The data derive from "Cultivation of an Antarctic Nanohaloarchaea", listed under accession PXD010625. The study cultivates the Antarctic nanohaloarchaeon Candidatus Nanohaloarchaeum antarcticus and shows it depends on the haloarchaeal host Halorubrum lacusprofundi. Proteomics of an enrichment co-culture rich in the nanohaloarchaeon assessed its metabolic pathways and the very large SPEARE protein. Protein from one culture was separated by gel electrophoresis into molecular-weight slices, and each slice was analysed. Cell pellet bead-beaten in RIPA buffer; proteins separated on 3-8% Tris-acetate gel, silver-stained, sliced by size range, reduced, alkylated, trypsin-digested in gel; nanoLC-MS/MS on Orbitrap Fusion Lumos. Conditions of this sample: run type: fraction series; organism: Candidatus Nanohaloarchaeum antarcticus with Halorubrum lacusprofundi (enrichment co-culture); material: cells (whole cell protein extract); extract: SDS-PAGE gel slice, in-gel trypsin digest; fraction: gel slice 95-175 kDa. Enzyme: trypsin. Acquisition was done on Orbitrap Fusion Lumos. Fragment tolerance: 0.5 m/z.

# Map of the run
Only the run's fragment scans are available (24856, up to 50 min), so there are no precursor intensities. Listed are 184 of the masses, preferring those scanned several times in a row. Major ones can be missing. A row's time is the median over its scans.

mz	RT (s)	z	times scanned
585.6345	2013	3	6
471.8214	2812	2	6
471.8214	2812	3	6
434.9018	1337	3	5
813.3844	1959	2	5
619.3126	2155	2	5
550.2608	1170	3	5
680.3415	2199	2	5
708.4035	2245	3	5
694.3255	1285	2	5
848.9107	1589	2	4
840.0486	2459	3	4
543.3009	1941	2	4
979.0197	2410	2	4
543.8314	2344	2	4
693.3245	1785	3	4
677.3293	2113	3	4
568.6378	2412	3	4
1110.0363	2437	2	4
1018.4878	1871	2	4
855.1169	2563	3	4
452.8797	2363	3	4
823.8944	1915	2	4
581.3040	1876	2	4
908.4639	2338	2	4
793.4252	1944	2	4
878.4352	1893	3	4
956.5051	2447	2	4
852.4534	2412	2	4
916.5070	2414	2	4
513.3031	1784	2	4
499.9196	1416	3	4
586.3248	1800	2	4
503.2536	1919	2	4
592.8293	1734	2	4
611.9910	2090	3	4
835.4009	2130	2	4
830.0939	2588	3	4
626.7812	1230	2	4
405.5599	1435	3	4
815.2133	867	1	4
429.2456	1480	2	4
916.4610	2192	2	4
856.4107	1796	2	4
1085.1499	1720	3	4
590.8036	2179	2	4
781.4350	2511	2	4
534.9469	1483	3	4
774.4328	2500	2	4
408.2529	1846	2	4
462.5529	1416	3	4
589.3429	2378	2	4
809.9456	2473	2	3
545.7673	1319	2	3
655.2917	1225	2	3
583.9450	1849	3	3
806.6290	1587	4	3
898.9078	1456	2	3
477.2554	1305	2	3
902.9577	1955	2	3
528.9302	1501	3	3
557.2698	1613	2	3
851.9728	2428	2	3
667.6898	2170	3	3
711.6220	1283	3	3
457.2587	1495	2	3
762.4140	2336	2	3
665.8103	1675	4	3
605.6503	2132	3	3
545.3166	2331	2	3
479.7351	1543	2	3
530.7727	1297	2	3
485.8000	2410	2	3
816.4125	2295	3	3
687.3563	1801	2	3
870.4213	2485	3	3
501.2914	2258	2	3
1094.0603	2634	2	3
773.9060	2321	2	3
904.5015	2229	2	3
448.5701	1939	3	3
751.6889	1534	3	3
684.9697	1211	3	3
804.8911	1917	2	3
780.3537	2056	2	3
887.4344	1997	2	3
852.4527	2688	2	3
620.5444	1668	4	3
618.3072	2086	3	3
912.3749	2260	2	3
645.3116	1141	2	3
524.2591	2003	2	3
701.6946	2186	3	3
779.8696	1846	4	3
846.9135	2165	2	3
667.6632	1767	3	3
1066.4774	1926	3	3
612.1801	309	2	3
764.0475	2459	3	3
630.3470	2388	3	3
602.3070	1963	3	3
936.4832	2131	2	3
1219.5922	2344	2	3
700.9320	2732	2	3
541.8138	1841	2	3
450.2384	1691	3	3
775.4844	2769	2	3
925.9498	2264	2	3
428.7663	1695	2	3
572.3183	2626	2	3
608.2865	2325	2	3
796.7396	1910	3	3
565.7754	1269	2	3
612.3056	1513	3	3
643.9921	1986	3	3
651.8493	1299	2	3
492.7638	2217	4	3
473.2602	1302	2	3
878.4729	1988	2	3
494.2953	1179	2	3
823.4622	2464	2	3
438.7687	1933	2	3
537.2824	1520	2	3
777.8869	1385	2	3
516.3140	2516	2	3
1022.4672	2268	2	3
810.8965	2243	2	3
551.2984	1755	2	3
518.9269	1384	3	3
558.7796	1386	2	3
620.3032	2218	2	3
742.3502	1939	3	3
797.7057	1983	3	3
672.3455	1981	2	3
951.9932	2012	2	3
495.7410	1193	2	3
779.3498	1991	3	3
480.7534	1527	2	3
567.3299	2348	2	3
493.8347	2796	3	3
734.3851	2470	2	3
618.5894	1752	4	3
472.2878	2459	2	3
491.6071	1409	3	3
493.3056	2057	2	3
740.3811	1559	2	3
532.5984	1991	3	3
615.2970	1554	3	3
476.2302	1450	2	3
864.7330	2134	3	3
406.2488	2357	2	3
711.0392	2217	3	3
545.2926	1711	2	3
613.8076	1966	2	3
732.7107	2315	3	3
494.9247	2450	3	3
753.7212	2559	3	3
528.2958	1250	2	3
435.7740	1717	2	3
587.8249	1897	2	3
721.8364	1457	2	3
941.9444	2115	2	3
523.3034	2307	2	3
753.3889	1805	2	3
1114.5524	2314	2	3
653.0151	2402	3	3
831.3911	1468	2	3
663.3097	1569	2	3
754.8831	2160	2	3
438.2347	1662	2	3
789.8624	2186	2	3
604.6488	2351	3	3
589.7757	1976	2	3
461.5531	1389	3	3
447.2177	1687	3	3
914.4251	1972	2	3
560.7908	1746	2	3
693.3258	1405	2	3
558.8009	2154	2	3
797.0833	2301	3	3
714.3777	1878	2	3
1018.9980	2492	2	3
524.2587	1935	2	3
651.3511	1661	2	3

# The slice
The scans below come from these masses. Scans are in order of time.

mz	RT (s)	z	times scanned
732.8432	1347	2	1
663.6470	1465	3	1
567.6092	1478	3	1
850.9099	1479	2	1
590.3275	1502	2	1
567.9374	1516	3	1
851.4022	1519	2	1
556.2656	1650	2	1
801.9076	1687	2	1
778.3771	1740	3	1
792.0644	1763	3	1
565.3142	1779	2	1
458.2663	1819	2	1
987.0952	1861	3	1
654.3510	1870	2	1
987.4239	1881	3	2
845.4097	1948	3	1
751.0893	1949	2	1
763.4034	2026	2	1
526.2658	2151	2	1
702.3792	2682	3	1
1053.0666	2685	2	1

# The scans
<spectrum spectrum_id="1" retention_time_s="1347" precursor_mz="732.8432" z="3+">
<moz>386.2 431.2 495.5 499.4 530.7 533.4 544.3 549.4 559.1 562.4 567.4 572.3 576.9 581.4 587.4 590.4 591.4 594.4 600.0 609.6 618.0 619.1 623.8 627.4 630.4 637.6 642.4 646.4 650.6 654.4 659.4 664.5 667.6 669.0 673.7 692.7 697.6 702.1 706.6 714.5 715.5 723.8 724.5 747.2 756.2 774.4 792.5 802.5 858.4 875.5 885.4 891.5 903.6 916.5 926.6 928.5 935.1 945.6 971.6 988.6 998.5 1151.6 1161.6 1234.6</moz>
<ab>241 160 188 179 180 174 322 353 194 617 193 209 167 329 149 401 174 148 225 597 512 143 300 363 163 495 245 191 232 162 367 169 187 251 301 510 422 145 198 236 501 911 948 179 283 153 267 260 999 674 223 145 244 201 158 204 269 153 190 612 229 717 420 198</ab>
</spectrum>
Assignment: no confident match

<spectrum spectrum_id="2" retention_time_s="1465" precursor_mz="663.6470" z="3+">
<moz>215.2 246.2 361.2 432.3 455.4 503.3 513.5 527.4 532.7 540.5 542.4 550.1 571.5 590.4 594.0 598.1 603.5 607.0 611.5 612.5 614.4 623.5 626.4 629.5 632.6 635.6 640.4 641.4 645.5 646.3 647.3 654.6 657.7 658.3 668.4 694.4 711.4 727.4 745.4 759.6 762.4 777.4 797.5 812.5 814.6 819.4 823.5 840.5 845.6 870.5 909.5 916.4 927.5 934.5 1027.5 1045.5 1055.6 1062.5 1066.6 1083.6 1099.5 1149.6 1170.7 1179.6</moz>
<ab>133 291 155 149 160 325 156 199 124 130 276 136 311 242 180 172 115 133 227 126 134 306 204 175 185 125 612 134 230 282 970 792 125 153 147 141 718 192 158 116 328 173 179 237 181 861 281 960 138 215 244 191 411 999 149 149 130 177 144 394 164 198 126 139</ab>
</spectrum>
Assignment: QRELLAESQDGDGSAADAR (confidence 0.99)
Peak identities:
| m/z | ion |
|---|---|
| 934.5 | y10 |
| 647.3 | y7 |
| 840.5 | b7 |
| 819.4 | y9 |
| 711.4 | b6 |
| 640.4 | b5 |
| 927.5 | b8 |
| 762.4 | y8 |
| 503.3 | y5 |
| 246.2 | y2 |
| 823.5 | b7-17 |
| 909.5 | b8-18 |
| 590.4 | y6 |
| 812.5 | a7 |
| 527.4 | b4 |
| 1149.6 | y12 |
| 1062.5 | y11 |
| 361.2 | y3 |
| 432.3 | y4 |
| 1045.5 | y11-17 |
| 694.4 | b6-17 |
| 614.4 | b11^2+ |
| 641.4 | b5 iso1 |
| 1055.6 | b9 |
| 1170.7 | b10 |
| 657.7 | parent-18^3+ |

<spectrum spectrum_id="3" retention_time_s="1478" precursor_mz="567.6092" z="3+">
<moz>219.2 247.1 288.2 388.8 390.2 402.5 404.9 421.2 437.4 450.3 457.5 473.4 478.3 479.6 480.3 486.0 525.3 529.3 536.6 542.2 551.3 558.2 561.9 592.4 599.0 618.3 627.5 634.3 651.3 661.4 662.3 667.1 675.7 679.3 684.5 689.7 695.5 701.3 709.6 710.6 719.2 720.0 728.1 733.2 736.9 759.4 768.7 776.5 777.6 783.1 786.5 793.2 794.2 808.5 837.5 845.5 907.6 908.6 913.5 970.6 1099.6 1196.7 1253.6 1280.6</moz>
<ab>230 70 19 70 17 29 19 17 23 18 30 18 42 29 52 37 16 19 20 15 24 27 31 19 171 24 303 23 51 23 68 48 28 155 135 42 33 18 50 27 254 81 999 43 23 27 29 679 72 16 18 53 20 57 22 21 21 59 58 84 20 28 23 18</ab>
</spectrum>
Assignment: FVSNGPEGHPGANYVR (confidence 0.99)
Peak identities:
| m/z | ion |
|---|---|
| 728.1 | y14^2+ |
| 776.5 | y7 |
| 627.5 | y12^2+ |
| 719.2 | y14-18^2+ or y14-17^2+ |
| 219.2 | a2 or y3^2+ |
| 599.0 | y11^2+ |
| 679.3 | y6 |
| 684.5 | y13^2+ |
| 970.6 | y9 |
| 247.1 | b2 |
| 388.8 | y7^2+ |
| 662.3 | y6-17 |
| 913.5 | y8 |
| 561.9 | parent-18^3+ |
| 457.5 | y8^2+ |
| 1196.7 | y11 |
| 759.4 | y7-17 |
| 551.3 | y4 |
| 661.4 | y6-18 |
| 1253.6 | y12 |
| 437.4 | y3 |
| 907.6 | b9-18 |
| 1099.6 | y10 |

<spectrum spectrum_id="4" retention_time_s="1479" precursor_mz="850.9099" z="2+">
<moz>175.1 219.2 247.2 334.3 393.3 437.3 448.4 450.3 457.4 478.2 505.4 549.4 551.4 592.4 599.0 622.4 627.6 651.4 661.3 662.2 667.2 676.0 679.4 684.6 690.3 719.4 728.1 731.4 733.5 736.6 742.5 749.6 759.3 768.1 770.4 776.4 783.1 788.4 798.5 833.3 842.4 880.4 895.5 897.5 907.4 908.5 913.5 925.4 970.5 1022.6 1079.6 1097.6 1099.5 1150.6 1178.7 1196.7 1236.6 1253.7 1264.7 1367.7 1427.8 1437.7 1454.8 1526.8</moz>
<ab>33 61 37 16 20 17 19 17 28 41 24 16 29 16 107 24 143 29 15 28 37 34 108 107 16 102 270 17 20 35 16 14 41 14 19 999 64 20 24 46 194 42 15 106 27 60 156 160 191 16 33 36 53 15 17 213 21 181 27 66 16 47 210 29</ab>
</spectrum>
Same neutral mass as scan 3, at another charge and at about the same time. Shared peaks include that scan's y9, y10, y11, y11^2+, y12, y12^2+, y13^2+ and y14^2+.
Assignment: FVSNGPEGHPGANYVR (confidence 0.99)
Peak identities:
| m/z | ion |
|---|---|
| 776.4 | y7 |
| 728.1 | y14^2+ |
| 1196.7 | y11 |
| 1454.8 | y14 |
| 970.5 | y9 |
| 1253.7 | y12 |
| 925.4 | b9 |
| 913.5 | y8 |
| 627.6 | y12^2+ |
| 679.4 | y6 |
| 684.6 | y13^2+ |
| 599.0 | y11^2+ |
| 897.5 | a9 |
| 1367.7 | y13 |
| 219.2 | a2 |
| 908.5 | b9-17 |
| 1099.5 | y10 |
| 1437.7 | y14-17 |
| 247.2 | b2 |
| 1079.6 | b11 |
| 175.1 | y1 |
| 551.4 | y4 |
| 1526.8 | b15 |
| 457.4 | y8^2+ |
| 1264.7 | b13 |
| 907.4 | b9-18 |
| 622.4 | y5 |
| 505.4 | b5 |
| 788.4 | b8 |
| 770.4 | b8-18 |
| 437.3 | y3 |
| 1022.6 | b10 |
| 1150.6 | b12 |

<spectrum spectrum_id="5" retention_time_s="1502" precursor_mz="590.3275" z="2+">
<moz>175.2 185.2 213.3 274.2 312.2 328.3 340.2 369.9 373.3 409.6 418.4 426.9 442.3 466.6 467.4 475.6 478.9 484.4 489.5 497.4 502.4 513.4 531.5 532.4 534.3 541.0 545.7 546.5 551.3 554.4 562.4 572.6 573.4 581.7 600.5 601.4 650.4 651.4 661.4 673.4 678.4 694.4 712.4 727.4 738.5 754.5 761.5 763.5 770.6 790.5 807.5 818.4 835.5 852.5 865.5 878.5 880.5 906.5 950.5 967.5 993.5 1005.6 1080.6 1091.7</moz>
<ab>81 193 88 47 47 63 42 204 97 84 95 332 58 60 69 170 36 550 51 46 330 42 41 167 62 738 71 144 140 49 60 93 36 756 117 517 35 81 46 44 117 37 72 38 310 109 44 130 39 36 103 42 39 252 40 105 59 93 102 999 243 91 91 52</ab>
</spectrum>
Assignment: VLDNHVEVVR (confidence 0.99)
Peak identities:
| m/z | ion |
|---|---|
| 967.5 | y8 |
| 581.7 | parent-18^2+ |
| 541.0 | y9^2+ |
| 484.4 | y8^2+ |
| 601.4 | y5 |
| 426.9 | y7^2+ |
| 502.4 | y4 |
| 738.5 | y6 |
| 852.5 | y7 |
| 369.9 | y6^2+ |
| 185.2 | a2 |
| 551.3 | a5 |
| 678.4 | b6 |
| 878.5 | a8 |
| 807.5 | b7 |
| 950.5 | y8-17 |
| 373.3 | y3 |
| 906.5 | b8 |
| 1080.6 | y9 |
| 1005.6 | b9 |
| 213.3 | b2 |
| 175.2 | y1 |
| 328.3 | b3 |
| 562.4 | b5-17 |
| 442.3 | b4 |
| 274.2 | y2 |
| 661.4 | b6-17 |
| 835.5 | y7-17 |
| 790.5 | b7-17 |
| 650.4 | a6 |

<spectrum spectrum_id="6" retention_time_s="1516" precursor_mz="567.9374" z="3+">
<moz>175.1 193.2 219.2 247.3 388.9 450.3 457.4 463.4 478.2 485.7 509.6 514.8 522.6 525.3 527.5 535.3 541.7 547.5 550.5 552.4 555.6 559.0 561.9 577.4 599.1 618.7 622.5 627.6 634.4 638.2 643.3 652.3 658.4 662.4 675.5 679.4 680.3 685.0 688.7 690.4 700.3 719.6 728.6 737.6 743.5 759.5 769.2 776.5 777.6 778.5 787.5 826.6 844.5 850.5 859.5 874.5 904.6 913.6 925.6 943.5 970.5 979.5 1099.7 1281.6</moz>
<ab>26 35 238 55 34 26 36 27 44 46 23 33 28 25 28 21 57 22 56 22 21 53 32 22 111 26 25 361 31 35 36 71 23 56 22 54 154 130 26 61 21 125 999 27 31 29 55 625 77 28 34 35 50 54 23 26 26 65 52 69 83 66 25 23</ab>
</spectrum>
Relative to scan 3, this peptide measures about 0.98 Da heavier. The peaks in common include scan 3's y7, y8, y8^2+, y9, y10, y11^2+, y12^2+ and y13^2+.
Assignment: FVSN(deam)GPEGHPGANYVR (confidence 0.95)
Peak identities:
| m/z | ion |
|---|---|
| 728.6 | y14^2+ |
| 776.5 | y7 |
| 627.6 | y12^2+ |
| 219.2 | a2 or y3^2+ |
| 685.0 | y13^2+ |
| 719.6 | y14-18^2+ |
| 599.1 | y11^2+ |
| 970.5 | y9 |
| 777.6 | y7 iso1 |
| 913.6 | y8 |
| 550.5 | y10^2+ |
| 662.4 | y6-17 |
| 247.3 | b2 |
| 679.4 | y6 |
| 478.2 | a5 |
| 457.4 | y8^2+ |
| 175.1 | y1 |
| 1099.7 | y10 |
| 622.5 | y5 |

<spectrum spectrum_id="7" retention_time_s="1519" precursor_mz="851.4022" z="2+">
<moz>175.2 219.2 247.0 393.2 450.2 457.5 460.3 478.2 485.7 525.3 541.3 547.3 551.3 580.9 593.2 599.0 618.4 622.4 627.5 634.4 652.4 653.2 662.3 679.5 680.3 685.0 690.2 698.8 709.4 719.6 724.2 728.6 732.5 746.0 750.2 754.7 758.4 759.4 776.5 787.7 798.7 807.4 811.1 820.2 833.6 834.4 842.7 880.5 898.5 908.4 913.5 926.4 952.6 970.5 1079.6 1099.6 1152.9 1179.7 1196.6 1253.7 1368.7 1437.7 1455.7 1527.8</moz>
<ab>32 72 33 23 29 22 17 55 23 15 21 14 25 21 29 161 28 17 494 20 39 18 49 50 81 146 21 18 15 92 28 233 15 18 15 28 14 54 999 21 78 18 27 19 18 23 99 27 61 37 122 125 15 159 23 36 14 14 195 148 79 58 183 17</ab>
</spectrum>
The same neutral mass as scan 6, at another charge and at about the same time. The peaks in common include scan 6's y8, y8^2+, y9, y10, y11^2+, y12^2+, y13^2+ and y14^2+.
Assignment: FVSN(deam)GPEGHPGANYVR (confidence 0.99)
Peak identities:
| m/z | ion |
|---|---|
| 776.5 | y7 |
| 627.5 | y12^2+ |
| 728.6 | y14^2+ |
| 1196.6 | y11 |
| 1455.7 | y14 |
| 599.0 | y11^2+ |
| 970.5 | y9 |
| 1253.7 | y12 |
| 685.0 | y13^2+ |
| 926.4 | b9 |
| 913.5 | y8 |
| 842.7 | parent-18^2+ |
| 719.6 | y14-18^2+ |
| 1368.7 | y13 |
| 219.2 | a2 |
| 898.5 | a9 |
| 1437.7 | y14-18 |
| 478.2 | a5 |
| 759.4 | y7-17 |
| 679.5 | y6 |
| 908.4 | b9-18 |
| 1099.6 | y10 |
| 175.2 | y1 |
| 618.4 | y12-18^2+ |
| 551.3 | y4 |
| 457.5 | y8^2+ |
| 1527.8 | b15 |
| 622.4 | y5 |
| 758.4 | y7-18 |

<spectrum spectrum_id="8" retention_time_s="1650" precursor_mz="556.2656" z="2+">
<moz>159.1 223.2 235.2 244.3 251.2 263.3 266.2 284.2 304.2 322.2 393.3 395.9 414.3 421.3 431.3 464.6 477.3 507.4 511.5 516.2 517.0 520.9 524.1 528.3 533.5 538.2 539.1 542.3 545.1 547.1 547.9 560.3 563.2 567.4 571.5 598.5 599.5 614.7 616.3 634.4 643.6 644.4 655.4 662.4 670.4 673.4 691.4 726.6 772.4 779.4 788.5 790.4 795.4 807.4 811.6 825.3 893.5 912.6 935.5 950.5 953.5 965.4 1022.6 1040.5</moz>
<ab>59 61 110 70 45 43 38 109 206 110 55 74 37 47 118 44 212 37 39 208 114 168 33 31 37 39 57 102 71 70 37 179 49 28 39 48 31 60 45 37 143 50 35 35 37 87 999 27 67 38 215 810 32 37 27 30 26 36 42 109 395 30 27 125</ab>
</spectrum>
Assignment: ASYVMEFHK (confidence 0.99)
Peak identities:
| m/z | ion |
|---|---|
| 691.4 | y5 |
| 790.4 | y6 |
| 953.5 | y7 |
| 477.3 | y7^2+ |
| 304.2 | b3-18 |
| 560.3 | y4 |
| 520.9 | y8^2+ |
| 1040.5 | y8 |
| 431.3 | y3 |
| 322.2 | b3 |
| 284.2 | y2 |
| 542.3 | y4-18 |
| 673.4 | y5-18 |
| 395.9 | y6^2+ |
| 772.4 | y6-18 |
| 159.1 | b2 |
| 421.3 | b4 |
| 935.5 | y7-18 |
| 266.2 | y2-18 |
| 414.3 | y3-17 |
| 965.4 | b8 |
| 1022.6 | y8-18 |

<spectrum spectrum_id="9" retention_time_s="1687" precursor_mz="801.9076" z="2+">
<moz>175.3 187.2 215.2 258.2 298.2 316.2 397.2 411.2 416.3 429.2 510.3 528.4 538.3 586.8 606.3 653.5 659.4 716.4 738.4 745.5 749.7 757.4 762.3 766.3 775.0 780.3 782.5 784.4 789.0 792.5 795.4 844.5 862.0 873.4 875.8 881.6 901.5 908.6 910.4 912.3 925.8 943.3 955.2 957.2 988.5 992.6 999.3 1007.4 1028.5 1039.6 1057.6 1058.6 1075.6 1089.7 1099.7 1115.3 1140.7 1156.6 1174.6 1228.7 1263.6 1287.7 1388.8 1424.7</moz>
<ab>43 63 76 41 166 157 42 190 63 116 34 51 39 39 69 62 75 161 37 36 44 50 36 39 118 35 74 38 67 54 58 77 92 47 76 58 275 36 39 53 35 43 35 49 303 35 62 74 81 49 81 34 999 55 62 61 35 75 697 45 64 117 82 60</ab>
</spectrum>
Assignment: DVTIVSSGQAGGEGVAR (confidence 0.99)
Peak identities:
| m/z | ion |
|---|---|
| 1075.6 | y12 |
| 1174.6 | y13 |
| 988.5 | y11 |
| 901.5 | y10 |
| 411.2 | b4-18 |
| 298.2 | b3-18 |
| 716.4 | y8 |
| 316.2 | b3 |
| 1287.7 | y14 |
| 429.2 | b4 |
| 1388.8 | y15 |
| 1057.6 | y12-18 |
| 844.5 | y9 |
| 215.2 | b2 |
| 1156.6 | y13-18 |
| 187.2 | a2 |
| 528.4 | b5 |
| 175.3 | y1 |
| 510.3 | b5-18 |

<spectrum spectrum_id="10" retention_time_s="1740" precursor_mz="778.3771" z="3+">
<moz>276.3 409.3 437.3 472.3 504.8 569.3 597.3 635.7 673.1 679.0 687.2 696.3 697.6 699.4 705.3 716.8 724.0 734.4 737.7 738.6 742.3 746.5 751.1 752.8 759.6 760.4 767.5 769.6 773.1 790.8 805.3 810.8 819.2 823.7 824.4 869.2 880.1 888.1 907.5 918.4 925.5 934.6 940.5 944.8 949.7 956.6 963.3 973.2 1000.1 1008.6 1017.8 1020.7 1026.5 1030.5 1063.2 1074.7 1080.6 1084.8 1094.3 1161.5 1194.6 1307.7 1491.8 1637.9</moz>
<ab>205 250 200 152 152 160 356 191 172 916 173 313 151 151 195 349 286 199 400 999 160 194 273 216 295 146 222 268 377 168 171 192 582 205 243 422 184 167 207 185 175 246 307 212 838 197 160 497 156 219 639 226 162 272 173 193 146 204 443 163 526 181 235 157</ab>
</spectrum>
Assignment: GELHC(cam)VGATTLNEYRENIEK (confidence 0.99)
Peak identities:
| m/z | ion |
|---|---|
| 679.0 | y17^3+ |
| 1017.8 | y17^2+ |
| 819.2 | y14^2+ |
| 1194.6 | y9 |
| 973.2 | b17^2+ |
| 1094.3 | b19^2+ |
| 869.2 | y15^2+ |
| 597.3 | b5 |
| 716.8 | y18^3+ |
| 696.3 | b6 |
| 759.6 | y19^3+ |
| 409.3 | a4 |
| 824.4 | b8 |
| 1020.7 | b18-18^2+ |
| 1008.6 | y17-18^2+ or b10-18 |
| 276.3 | y2 |
| 437.3 | b4 |
| 705.3 | y11^2+ |
| 746.5 | y12-18^2+ |
| 1307.7 | y10 |
| 925.5 | b9 |
| 790.8 | y13^2+ |
| 1026.5 | b10 |
| 569.3 | a5 |
| 1637.9 | y14 |
| 504.8 | b10-18^2+ |
| 1080.6 | y8 |

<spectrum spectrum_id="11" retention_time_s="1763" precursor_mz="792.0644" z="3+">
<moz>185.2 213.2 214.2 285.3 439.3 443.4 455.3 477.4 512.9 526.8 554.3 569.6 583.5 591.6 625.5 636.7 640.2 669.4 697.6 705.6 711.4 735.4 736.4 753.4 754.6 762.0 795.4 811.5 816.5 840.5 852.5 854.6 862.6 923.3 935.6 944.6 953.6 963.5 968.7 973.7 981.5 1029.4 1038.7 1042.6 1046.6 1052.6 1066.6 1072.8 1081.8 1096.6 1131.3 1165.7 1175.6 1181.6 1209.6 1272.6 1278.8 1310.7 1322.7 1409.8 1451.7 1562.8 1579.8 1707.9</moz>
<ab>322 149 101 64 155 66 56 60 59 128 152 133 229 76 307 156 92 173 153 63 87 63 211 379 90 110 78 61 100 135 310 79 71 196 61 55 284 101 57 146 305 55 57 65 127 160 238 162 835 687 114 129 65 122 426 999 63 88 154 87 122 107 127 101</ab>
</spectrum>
Assignment: LVSETHKQELLDEVQADYEK (confidence 0.99)
Peak identities:
| m/z | ion |
|---|---|
| 1081.8 | y18^2+ |
| 1096.6 | y9 |
| 1209.6 | y10 |
| 753.4 | y6 |
| 185.2 | a2 |
| 852.5 | y7 |
| 625.5 | y5 |
| 981.5 | y8 |
| 583.5 | b10^2+ |
| 736.4 | y6-17 |
| 923.3 | y15^2+ |
| 1072.8 | y18-18^2+ |
| 1052.6 | b9 |
| 439.3 | y3 |
| 1322.7 | y11 |
| 697.6 | b12^2+ |
| 554.3 | y4 |
| 213.2 | b2 |
| 973.7 | y16^2+ |
| 1165.7 | b10 |
| 526.8 | b9^2+ |
| 1579.8 | y13 |
| 1451.7 | y12 |
| 1131.3 | y19^2+ |
| 762.0 | b13^2+ |
| 1562.8 | y13-17 |
| 963.5 | y8-18 |
| 1707.9 | y14 |
| 640.2 | b11^2+ |
| 754.6 | y6 iso1 |
| 854.6 | y14^2+ |
| 795.4 | b7 |
| 1278.8 | b11 |
| 735.4 | y6-18 |
| 811.5 | b14^2+ |
| 968.7 | b17^2+ |

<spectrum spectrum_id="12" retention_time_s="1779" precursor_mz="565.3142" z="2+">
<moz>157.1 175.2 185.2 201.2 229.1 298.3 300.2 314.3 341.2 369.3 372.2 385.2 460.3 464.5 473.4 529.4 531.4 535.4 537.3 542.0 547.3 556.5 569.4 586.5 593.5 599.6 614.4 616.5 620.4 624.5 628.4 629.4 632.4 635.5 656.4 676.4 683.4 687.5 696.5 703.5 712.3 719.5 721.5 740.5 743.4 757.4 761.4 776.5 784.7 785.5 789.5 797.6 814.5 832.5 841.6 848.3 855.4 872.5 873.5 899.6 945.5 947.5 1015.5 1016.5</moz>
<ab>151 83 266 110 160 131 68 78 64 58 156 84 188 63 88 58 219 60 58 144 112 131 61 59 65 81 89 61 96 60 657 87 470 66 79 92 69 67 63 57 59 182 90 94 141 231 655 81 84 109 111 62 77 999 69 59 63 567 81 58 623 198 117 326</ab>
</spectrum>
Assignment: LALAETAGIDR (confidence 0.99)
Peak identities:
| m/z | ion |
|---|---|
| 832.5 | y8 |
| 761.4 | y7 |
| 945.5 | y9 |
| 632.4 | y6 |
| 1016.5 | y10 |
| 185.2 | b2 |
| 531.4 | y5 |
| 460.3 | y4 |
| 157.1 | a2 or y1-18 |
| 743.4 | y7-18 |
| 298.3 | b3 |
| 556.5 | parent-18^2+ |
| 614.4 | y6-18 |
| 473.4 | y9^2+ |
| 385.2 | y3-18 |
| 175.2 | y1 |
| 814.5 | y8-18 |
| 341.2 | a4 |
| 369.3 | b4 |

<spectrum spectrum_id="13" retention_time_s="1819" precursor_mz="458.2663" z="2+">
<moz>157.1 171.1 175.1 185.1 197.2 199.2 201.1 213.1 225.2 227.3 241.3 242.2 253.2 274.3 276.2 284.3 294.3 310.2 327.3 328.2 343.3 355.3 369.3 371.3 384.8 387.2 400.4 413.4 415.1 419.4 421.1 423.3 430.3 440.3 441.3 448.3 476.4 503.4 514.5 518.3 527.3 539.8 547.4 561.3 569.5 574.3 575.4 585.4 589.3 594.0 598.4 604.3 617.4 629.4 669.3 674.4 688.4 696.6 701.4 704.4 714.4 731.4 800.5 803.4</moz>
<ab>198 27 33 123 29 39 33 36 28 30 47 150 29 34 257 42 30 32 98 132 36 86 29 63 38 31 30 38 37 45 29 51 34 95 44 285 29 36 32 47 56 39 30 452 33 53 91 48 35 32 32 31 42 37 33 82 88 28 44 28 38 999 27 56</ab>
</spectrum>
Assignment: ALGLIGDTR (confidence 0.99)
Peak identities:
| m/z | ion |
|---|---|
| 731.4 | y7 |
| 561.3 | y5 |
| 448.3 | y4 |
| 276.2 | y2 |
| 157.1 | y1-18 or a2 |
| 242.2 | b3 |
| 185.1 | b2 |
| 327.3 | a4 |
| 440.3 | a5 |
| 355.3 | b4 |
| 674.4 | y6 |
| 714.4 | y7-17 |
| 430.3 | y4-18 |
| 175.1 | y1 |

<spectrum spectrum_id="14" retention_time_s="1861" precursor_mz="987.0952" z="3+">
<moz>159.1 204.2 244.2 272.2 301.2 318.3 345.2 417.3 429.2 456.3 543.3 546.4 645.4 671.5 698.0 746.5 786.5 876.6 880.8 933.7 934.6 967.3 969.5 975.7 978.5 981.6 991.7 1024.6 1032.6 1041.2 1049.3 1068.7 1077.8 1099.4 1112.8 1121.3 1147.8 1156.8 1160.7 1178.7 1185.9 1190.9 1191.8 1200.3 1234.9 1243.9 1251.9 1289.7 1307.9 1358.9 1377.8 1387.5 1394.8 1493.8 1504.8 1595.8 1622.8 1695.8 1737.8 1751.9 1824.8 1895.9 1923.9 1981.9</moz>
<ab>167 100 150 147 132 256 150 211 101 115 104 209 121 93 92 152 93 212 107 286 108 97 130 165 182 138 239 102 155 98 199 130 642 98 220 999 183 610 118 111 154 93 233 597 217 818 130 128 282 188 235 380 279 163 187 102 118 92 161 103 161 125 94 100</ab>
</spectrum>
Assignment: WGTESSASGDDDEEVSEREFTVEVNGK (confidence 0.99)
Peak identities:
| m/z | ion |
|---|---|
| 1121.3 | y20^2+ |
| 1243.9 | y23^2+ |
| 1077.8 | y19^2+ |
| 1156.8 | y21^2+ |
| 1200.3 | y22^2+ |
| 1387.5 | y26^2+ |
| 1307.9 | y11 |
| 1394.8 | y12 |
| 318.3 | y3 |
| 991.7 | y17^2+ |
| 1377.8 | y12-17 |
| 876.6 | y15^2+ |
| 417.3 | y4 |
| 546.4 | y5 |
| 1049.3 | y18^2+ |
| 1358.9 | y25^2+ |
| 1147.8 | y21-18^2+ |
| 978.5 | b10 |
| 159.1 | immonium W |
| 1493.8 | y13 |
| 746.5 | y7 |
| 244.2 | b2 |
| 345.2 | b3 |
| 301.2 | y3-17 |
| 969.5 | b18^2+ |
| 1068.7 | y19-18^2+ |
| 1289.7 | y11-18 |
| 645.4 | y6 |
| 1622.8 | y14 |
| 1160.7 | y10-18 |
| 456.3 | b4-18 |
| 1178.7 | y10 |
| 543.3 | b5-18 |
| 1751.9 | y15 |
| 204.2 | y2 |
| 1981.9 | y17 |
| 698.0 | y12^2+ |

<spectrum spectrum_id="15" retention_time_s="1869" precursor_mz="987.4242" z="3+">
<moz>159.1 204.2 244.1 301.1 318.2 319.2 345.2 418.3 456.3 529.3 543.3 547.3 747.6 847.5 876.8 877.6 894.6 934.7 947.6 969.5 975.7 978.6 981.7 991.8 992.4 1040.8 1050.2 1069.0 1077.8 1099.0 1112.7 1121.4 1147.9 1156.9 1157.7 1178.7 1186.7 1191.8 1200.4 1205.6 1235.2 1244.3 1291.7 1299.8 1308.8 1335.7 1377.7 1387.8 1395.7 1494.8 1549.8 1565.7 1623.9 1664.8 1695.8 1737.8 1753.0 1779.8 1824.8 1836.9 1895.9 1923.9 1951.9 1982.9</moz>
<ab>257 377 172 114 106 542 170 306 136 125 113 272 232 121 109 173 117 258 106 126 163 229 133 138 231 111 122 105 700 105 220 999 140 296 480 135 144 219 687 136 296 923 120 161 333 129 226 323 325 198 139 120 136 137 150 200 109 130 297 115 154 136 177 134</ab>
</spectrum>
Compared with scan 14, the neutral mass is about 0.99 Da heavier. The peaks in common include scan 14's b18^2+, y2, y19^2+, y20^2+, y21^2+, y22^2+, y23^2+ and y26^2+.
Assignment: WGTESSASGDDDEEVSEREFTVEVN(deam)GK (confidence 0.98)
Peak identities:
| m/z | ion |
|---|---|
| 1121.4 | y20^2+ |
| 1244.3 | y23^2+ |
| 1077.8 | y19^2+ |
| 1200.4 | y22^2+ |
| 319.2 | y3 |
| 204.2 | y2 |
| 1308.8 | y11 or y24^2+ |
| 1395.7 | y12 |
| 1387.8 | y26^2+ |
| 418.3 | y4 |
| 1235.2 | y23-18^2+ |
| 1156.9 | y21^2+ |
| 547.3 | y5 |
| 934.7 | y16^2+ |
| 159.1 | immonium W |
| 992.4 | y17^2+ |
| 978.6 | b10 |
| 1377.7 | y12-18 |
| 1112.7 | y20-18^2+ |
| 1191.8 | y22-18^2+ |
| 1494.8 | y13 |
| 244.1 | b2 |
| 345.2 | b3 |
| 1299.8 | y24-18^2+ |
| 456.3 | b4-18 |
| 1623.9 | y14 |
| 1982.9 | y17 |
| 981.7 | parent-18^3+ |
| 969.5 | b18^2+ |
| 529.3 | y5-18 |
| 1291.7 | y11-17 |
| 1565.7 | b15 |
| 894.6 | y8 |
| 301.1 | y3-18 |
| 543.3 | b5-18 |
| 1753.0 | y15 |
| 1069.0 | y19-18^2+ |

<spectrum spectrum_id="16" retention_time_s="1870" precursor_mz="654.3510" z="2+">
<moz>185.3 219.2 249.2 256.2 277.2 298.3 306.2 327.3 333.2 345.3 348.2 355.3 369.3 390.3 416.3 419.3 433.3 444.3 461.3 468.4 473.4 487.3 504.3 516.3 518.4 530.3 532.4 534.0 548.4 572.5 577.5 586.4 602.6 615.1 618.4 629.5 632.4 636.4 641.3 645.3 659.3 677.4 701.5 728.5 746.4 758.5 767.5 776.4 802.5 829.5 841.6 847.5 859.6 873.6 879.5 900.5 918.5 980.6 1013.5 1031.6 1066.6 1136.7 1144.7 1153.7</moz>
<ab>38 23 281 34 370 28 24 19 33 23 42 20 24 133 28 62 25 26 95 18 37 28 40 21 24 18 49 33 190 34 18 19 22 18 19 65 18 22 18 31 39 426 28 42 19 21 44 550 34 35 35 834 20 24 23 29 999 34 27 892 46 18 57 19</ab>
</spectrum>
Assignment: YLLAAVESQGTR (confidence 0.99)
Peak identities:
| m/z | ion |
|---|---|
| 918.5 | y9 |
| 1031.6 | y10 |
| 847.5 | y8 |
| 776.4 | y7 |
| 677.4 | y6 |
| 277.2 | b2 |
| 249.2 | a2 |
| 548.4 | y5 |
| 390.3 | b3 |
| 461.3 | y4 or b4 |
| 1144.7 | y11 |
| 532.4 | b5 |
| 504.3 | a5 |
| 659.3 | y6-18 |
| 333.2 | y3 |
| 900.5 | y9-18 |
| 1013.5 | y10-18 |
| 433.3 | a4 |

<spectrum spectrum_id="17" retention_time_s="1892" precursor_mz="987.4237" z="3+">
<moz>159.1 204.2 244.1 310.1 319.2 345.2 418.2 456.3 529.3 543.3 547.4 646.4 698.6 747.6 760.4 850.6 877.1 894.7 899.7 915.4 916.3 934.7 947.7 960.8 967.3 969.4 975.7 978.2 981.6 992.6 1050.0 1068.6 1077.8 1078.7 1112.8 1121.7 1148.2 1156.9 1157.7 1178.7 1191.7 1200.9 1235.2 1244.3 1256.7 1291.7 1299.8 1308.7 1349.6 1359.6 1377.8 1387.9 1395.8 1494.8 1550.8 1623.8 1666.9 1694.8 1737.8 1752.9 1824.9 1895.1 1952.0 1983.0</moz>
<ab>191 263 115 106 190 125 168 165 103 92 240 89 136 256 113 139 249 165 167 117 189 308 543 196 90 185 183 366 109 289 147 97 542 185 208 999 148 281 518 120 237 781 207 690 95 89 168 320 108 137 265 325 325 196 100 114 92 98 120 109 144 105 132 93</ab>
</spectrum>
The same precursor as scan 15 and at about the same time. The peaks in common include that scan's y16^2+, y17, y19^2+, y20^2+, y21^2+, y22^2+, y23^2+ and y26^2+.
Assignment: WGTESSASGDDDEEVSEREFTVEVN(deam)GK (confidence 0.99)
Peak identities:
| m/z | ion |
|---|---|
| 1121.7 | y20^2+ |
| 1200.9 | y22^2+ |
| 1244.3 | y23^2+ |
| 1077.8 | y19^2+ |
| 1387.9 | y26^2+ |
| 1395.8 | y12 |
| 1308.7 | y11 |
| 934.7 | y16^2+ |
| 1156.9 | y21^2+ |
| 1377.8 | y12-18 |
| 204.2 | y2 |
| 877.1 | y15^2+ |
| 547.4 | y5 |
| 1191.7 | y22-18^2+ |
| 1112.8 | y20-18^2+ |
| 1235.2 | y23-18^2+ |
| 1494.8 | y13 |
| 159.1 | immonium W |
| 319.2 | y3 |
| 969.4 | b18^2+ |
| 418.2 | y4 |
| 1299.8 | y24-18^2+ |
| 456.3 | b4-18 |
| 1148.2 | y21-18^2+ |
| 698.6 | y12^2+ |
| 345.2 | b3 |
| 244.1 | b2 |
| 1623.8 | y14 |
| 981.6 | parent-18^3+ |
| 1752.9 | y15 |
| 529.3 | y5-18 |
| 1983.0 | y17 |
| 543.3 | b5-18 |
| 1291.7 | y11-17 |
| 646.4 | y6 |

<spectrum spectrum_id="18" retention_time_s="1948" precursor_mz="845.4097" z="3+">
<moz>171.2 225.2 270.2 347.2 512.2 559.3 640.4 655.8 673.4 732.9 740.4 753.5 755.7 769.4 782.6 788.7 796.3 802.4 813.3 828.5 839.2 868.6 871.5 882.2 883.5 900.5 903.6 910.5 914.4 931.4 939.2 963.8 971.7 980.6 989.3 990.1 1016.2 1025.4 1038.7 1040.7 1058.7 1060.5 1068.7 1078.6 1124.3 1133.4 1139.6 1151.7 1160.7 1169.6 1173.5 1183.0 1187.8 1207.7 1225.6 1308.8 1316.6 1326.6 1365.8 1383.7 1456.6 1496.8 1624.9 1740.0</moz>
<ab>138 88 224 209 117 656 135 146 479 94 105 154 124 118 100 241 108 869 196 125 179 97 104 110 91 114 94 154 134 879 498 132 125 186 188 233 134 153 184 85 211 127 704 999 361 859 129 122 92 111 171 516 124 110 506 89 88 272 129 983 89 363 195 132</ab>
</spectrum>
Assignment: GIVESATHDKLGTFFEENPDTAR (confidence 0.99)
Peak identities:
| m/z | ion |
|---|---|
| 1078.6 | y9 |
| 1383.7 | y12 |
| 931.4 | y8 |
| 802.4 | y7 |
| 1133.4 | y20^2+ |
| 1068.7 | y19^2+ |
| 559.3 | y5 |
| 1183.0 | y21^2+ |
| 1225.6 | y10 |
| 939.2 | y16^2+ |
| 673.4 | y6 |
| 1496.8 | y13 |
| 1124.3 | y20-18^2+ |
| 1326.6 | y11 |
| 270.2 | b3 |
| 347.2 | y3 |
| 813.3 | y14^2+ |
| 1624.9 | y14 |
| 989.3 | y17^2+ |
| 1038.7 | b10 |
| 910.5 | b9 |
| 1025.4 | y18^2+ |
| 171.2 | b2 |
| 640.4 | b7-18 |
| 914.4 | y8-17 |
| 1016.2 | y18-18^2+ |
| 1740.0 | y15 |
| 1060.5 | y9-18 |
| 1151.7 | b11 |

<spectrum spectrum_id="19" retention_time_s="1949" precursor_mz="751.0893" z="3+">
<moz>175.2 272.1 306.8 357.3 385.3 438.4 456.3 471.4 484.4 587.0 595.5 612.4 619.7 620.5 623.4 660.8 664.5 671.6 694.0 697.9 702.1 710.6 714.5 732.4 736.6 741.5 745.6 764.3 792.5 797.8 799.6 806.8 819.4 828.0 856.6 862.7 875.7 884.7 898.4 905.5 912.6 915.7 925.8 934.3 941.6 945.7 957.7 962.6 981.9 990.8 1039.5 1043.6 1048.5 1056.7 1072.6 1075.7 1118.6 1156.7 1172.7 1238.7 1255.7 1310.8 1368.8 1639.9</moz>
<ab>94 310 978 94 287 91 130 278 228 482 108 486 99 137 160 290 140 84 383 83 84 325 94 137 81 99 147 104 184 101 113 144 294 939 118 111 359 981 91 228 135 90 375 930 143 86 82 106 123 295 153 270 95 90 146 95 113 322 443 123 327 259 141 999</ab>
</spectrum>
Assignment: GDVIVIGATNRVDTLDPALRR (confidence 0.98)
Peak identities:
| m/z | ion |
|---|---|
| 1639.9 | b16 |
| 884.7 | y16^2+ |
| 306.8 | y5^2+ |
| 828.0 | y15^2+ |
| 934.3 | y17^2+ |
| 612.4 | y5 |
| 694.0 | y19^3+ |
| 875.7 | y16-18^2+ |
| 272.1 | b3 |
| 990.8 | y18^2+ |
| 660.8 | y18^3+ |
| 385.3 | b4 |
| 1310.8 | b13 |
| 484.4 | b5 |
| 623.4 | y17^3+ |
| 941.6 | y8 |
| 732.4 | y20^3+ |
| 456.3 | a5 |
| 799.6 | y14^2+ |
| 595.5 | y5-17 |
| 764.3 | y13^2+ |
| 357.3 | a4 |
| 175.2 | y1 |
| 438.4 | y11^3+ |
| 1056.7 | y9 |

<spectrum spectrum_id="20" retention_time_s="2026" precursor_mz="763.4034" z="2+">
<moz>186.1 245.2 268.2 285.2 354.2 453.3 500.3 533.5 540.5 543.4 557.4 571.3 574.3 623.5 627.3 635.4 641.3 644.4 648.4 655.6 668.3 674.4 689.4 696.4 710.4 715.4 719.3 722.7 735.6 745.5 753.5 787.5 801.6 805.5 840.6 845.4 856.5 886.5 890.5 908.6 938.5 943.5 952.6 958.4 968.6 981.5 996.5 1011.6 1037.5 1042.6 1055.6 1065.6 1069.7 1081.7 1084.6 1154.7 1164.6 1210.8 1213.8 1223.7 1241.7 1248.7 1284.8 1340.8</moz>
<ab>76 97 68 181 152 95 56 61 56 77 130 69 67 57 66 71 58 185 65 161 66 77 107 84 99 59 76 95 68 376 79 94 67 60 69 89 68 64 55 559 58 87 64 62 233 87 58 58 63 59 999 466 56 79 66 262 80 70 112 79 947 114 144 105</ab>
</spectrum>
Assignment: NAVSVFYTSPTAIR (confidence 0.99)
Peak identities:
| m/z | ion |
|---|---|
| 1055.6 | y9 |
| 1241.7 | y11 |
| 908.6 | y8 |
| 745.5 | y7 |
| 1154.7 | y10 |
| 644.4 | y6 |
| 285.2 | b3 |
| 354.2 | b4-18 |
| 557.4 | y5 |
| 1340.8 | y12 |
| 453.3 | b5-18 |
| 1223.7 | y11-18 |
| 753.5 | a7 |
| 186.1 | b2 |
| 1210.8 | a12 |
| 268.2 | b3-17 |
| 627.3 | y6-17 |
| 952.6 | b9-17 |
| 1037.5 | y9-18 |
| 890.5 | y8-18 |

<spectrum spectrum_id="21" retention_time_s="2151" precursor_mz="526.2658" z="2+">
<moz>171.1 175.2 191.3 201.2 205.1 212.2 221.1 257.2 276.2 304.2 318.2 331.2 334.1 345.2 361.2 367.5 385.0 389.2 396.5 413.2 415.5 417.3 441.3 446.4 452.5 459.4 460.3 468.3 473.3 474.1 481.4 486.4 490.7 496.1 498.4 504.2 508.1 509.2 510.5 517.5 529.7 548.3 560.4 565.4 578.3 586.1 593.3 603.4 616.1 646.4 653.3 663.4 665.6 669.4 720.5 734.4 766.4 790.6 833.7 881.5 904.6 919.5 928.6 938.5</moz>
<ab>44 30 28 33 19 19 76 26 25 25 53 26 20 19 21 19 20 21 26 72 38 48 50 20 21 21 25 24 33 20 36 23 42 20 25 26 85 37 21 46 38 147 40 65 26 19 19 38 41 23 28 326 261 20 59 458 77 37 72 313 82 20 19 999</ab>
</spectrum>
Assignment: IGFADMLER (confidence 0.99)
Peak identities:
| m/z | ion |
|---|---|
| 938.5 | y8 |
| 734.4 | y6 |
| 663.4 | y5 |
| 881.5 | y7 |
| 548.3 | y4 |
| 318.2 | b3 |
| 417.3 | y3 |
| 171.1 | b2 |
| 175.2 | y1 |
| 504.2 | b5 |
| 304.2 | y2 |
| 646.4 | y5-17 |
| 389.2 | b4 |
| 361.2 | a4 |

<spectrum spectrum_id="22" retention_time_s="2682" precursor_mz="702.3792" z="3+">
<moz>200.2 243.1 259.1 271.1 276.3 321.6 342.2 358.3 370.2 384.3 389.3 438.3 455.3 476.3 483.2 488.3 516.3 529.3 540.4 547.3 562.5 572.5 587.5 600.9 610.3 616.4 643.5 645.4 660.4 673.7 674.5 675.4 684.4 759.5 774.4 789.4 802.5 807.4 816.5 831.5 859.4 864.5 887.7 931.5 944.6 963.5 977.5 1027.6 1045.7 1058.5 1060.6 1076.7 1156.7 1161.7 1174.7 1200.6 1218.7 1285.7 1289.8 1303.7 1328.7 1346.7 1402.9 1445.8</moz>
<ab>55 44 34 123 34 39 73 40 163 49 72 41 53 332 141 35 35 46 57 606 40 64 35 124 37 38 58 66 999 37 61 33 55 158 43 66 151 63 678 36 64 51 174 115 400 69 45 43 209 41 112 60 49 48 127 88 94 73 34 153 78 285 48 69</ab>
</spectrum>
Assignment: AAGAVLGYVEETGAGVLASITR (confidence 0.99)
Peak identities:
| m/z | ion |
|---|---|
| 660.4 | y6 |
| 816.5 | y8 |
| 547.3 | y5 |
| 944.6 | y10 |
| 476.3 | y4 |
| 1346.7 | b15 |
| 1045.7 | y11 |
| 887.7 | y9 |
| 370.2 | b5 |
| 759.5 | y7 |
| 1303.7 | y13 |
| 802.5 | b9 |
| 483.2 | b6 |
| 1174.7 | y12 |
| 600.9 | b13-18^2+ |
| 271.1 | b4 |
| 931.5 | b10 |
| 1060.6 | b11 |
| 1218.7 | b13 |
| 1200.6 | b13-18 |
| 1328.7 | b15-18 |
| 1285.7 | y13-18 |
| 342.2 | a5 |
| 389.3 | y3 |
| 1445.8 | b16 |
| 645.4 | b14^2+ |
| 572.5 | b12-18^2+ |
| 540.4 | b7 |
| 200.2 | b3 |
| 455.3 | a6 |
| 1156.7 | y12-18 |
| 1161.7 | b12 |
| 1402.9 | y14 |
| 529.3 | y5-18 |
| 243.1 | a4 |
| 1027.6 | y11-18 |
| 1289.8 | b14 |
| 276.3 | y2 |

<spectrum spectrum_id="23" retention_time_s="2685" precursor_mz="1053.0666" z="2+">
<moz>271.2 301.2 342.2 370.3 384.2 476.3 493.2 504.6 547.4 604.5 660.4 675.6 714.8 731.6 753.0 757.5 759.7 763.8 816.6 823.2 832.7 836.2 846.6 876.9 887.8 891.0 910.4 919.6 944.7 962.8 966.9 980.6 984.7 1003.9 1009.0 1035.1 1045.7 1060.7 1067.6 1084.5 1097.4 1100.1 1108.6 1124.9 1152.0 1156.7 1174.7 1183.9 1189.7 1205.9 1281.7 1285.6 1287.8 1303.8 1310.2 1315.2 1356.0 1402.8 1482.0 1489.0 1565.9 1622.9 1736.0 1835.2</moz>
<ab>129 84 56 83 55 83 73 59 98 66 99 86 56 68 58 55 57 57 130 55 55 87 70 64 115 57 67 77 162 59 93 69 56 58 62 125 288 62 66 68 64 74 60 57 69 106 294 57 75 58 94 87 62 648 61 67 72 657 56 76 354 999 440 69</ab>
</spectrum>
The same neutral mass as scan 22, at another charge and at about the same time. Recurring here: scan 22's y7, y8, y9, y10, y11, y12, y13 and y14.
Assignment: AAGAVLGYVEETGAGVLASITR (confidence 0.99)
Peak identities:
| m/z | ion |
|---|---|
| 1622.9 | y16 |
| 1402.8 | y14 |
| 1303.8 | y13 |
| 1736.0 | y17 |
| 1565.9 | y15 |
| 1174.7 | y12 |
| 1045.7 | y11 |
| 944.7 | y10 |
| 816.6 | y8 |
| 271.2 | b4 |
| 887.8 | y9 |
| 1156.7 | y12-18 |
| 660.4 | y6 |
| 547.4 | y5 |
| 675.6 | a8 |
| 370.3 | b5 |
| 476.3 | y4 |
| 1060.7 | b11 |
| 759.7 | y7 |
| 342.2 | a5 |

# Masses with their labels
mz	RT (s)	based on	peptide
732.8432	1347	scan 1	not assigned
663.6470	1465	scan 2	QRELLAESQDGDGSAADAR
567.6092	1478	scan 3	FVSNGPEGHPGANYVR
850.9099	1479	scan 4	FVSNGPEGHPGANYVR
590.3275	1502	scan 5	VLDNHVEVVR
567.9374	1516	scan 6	FVSN(deam)GPEGHPGANYVR
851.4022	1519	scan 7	FVSN(deam)GPEGHPGANYVR
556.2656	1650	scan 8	ASYVMEFHK
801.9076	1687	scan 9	DVTIVSSGQAGGEGVAR
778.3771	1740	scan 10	GELHC(cam)VGATTLNEYRENIEK
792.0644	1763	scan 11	LVSETHKQELLDEVQADYEK
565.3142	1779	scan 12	LALAETAGIDR
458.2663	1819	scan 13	ALGLIGDTR
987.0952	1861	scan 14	WGTESSASGDDDEEVSEREFTVEVNGK
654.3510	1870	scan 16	YLLAAVESQGTR
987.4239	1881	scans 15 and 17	WGTESSASGDDDEEVSEREFTVEVN(deam)GK
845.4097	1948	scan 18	GIVESATHDKLGTFFEENPDTAR
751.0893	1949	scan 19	GDVIVIGATNRVDTLDPALRR
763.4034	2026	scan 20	NAVSVFYTSPTAIR
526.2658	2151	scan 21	IGFADMLER
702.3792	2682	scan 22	AAGAVLGYVEETGAGVLASITR
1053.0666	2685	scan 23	AAGAVLGYVEETGAGVLASITR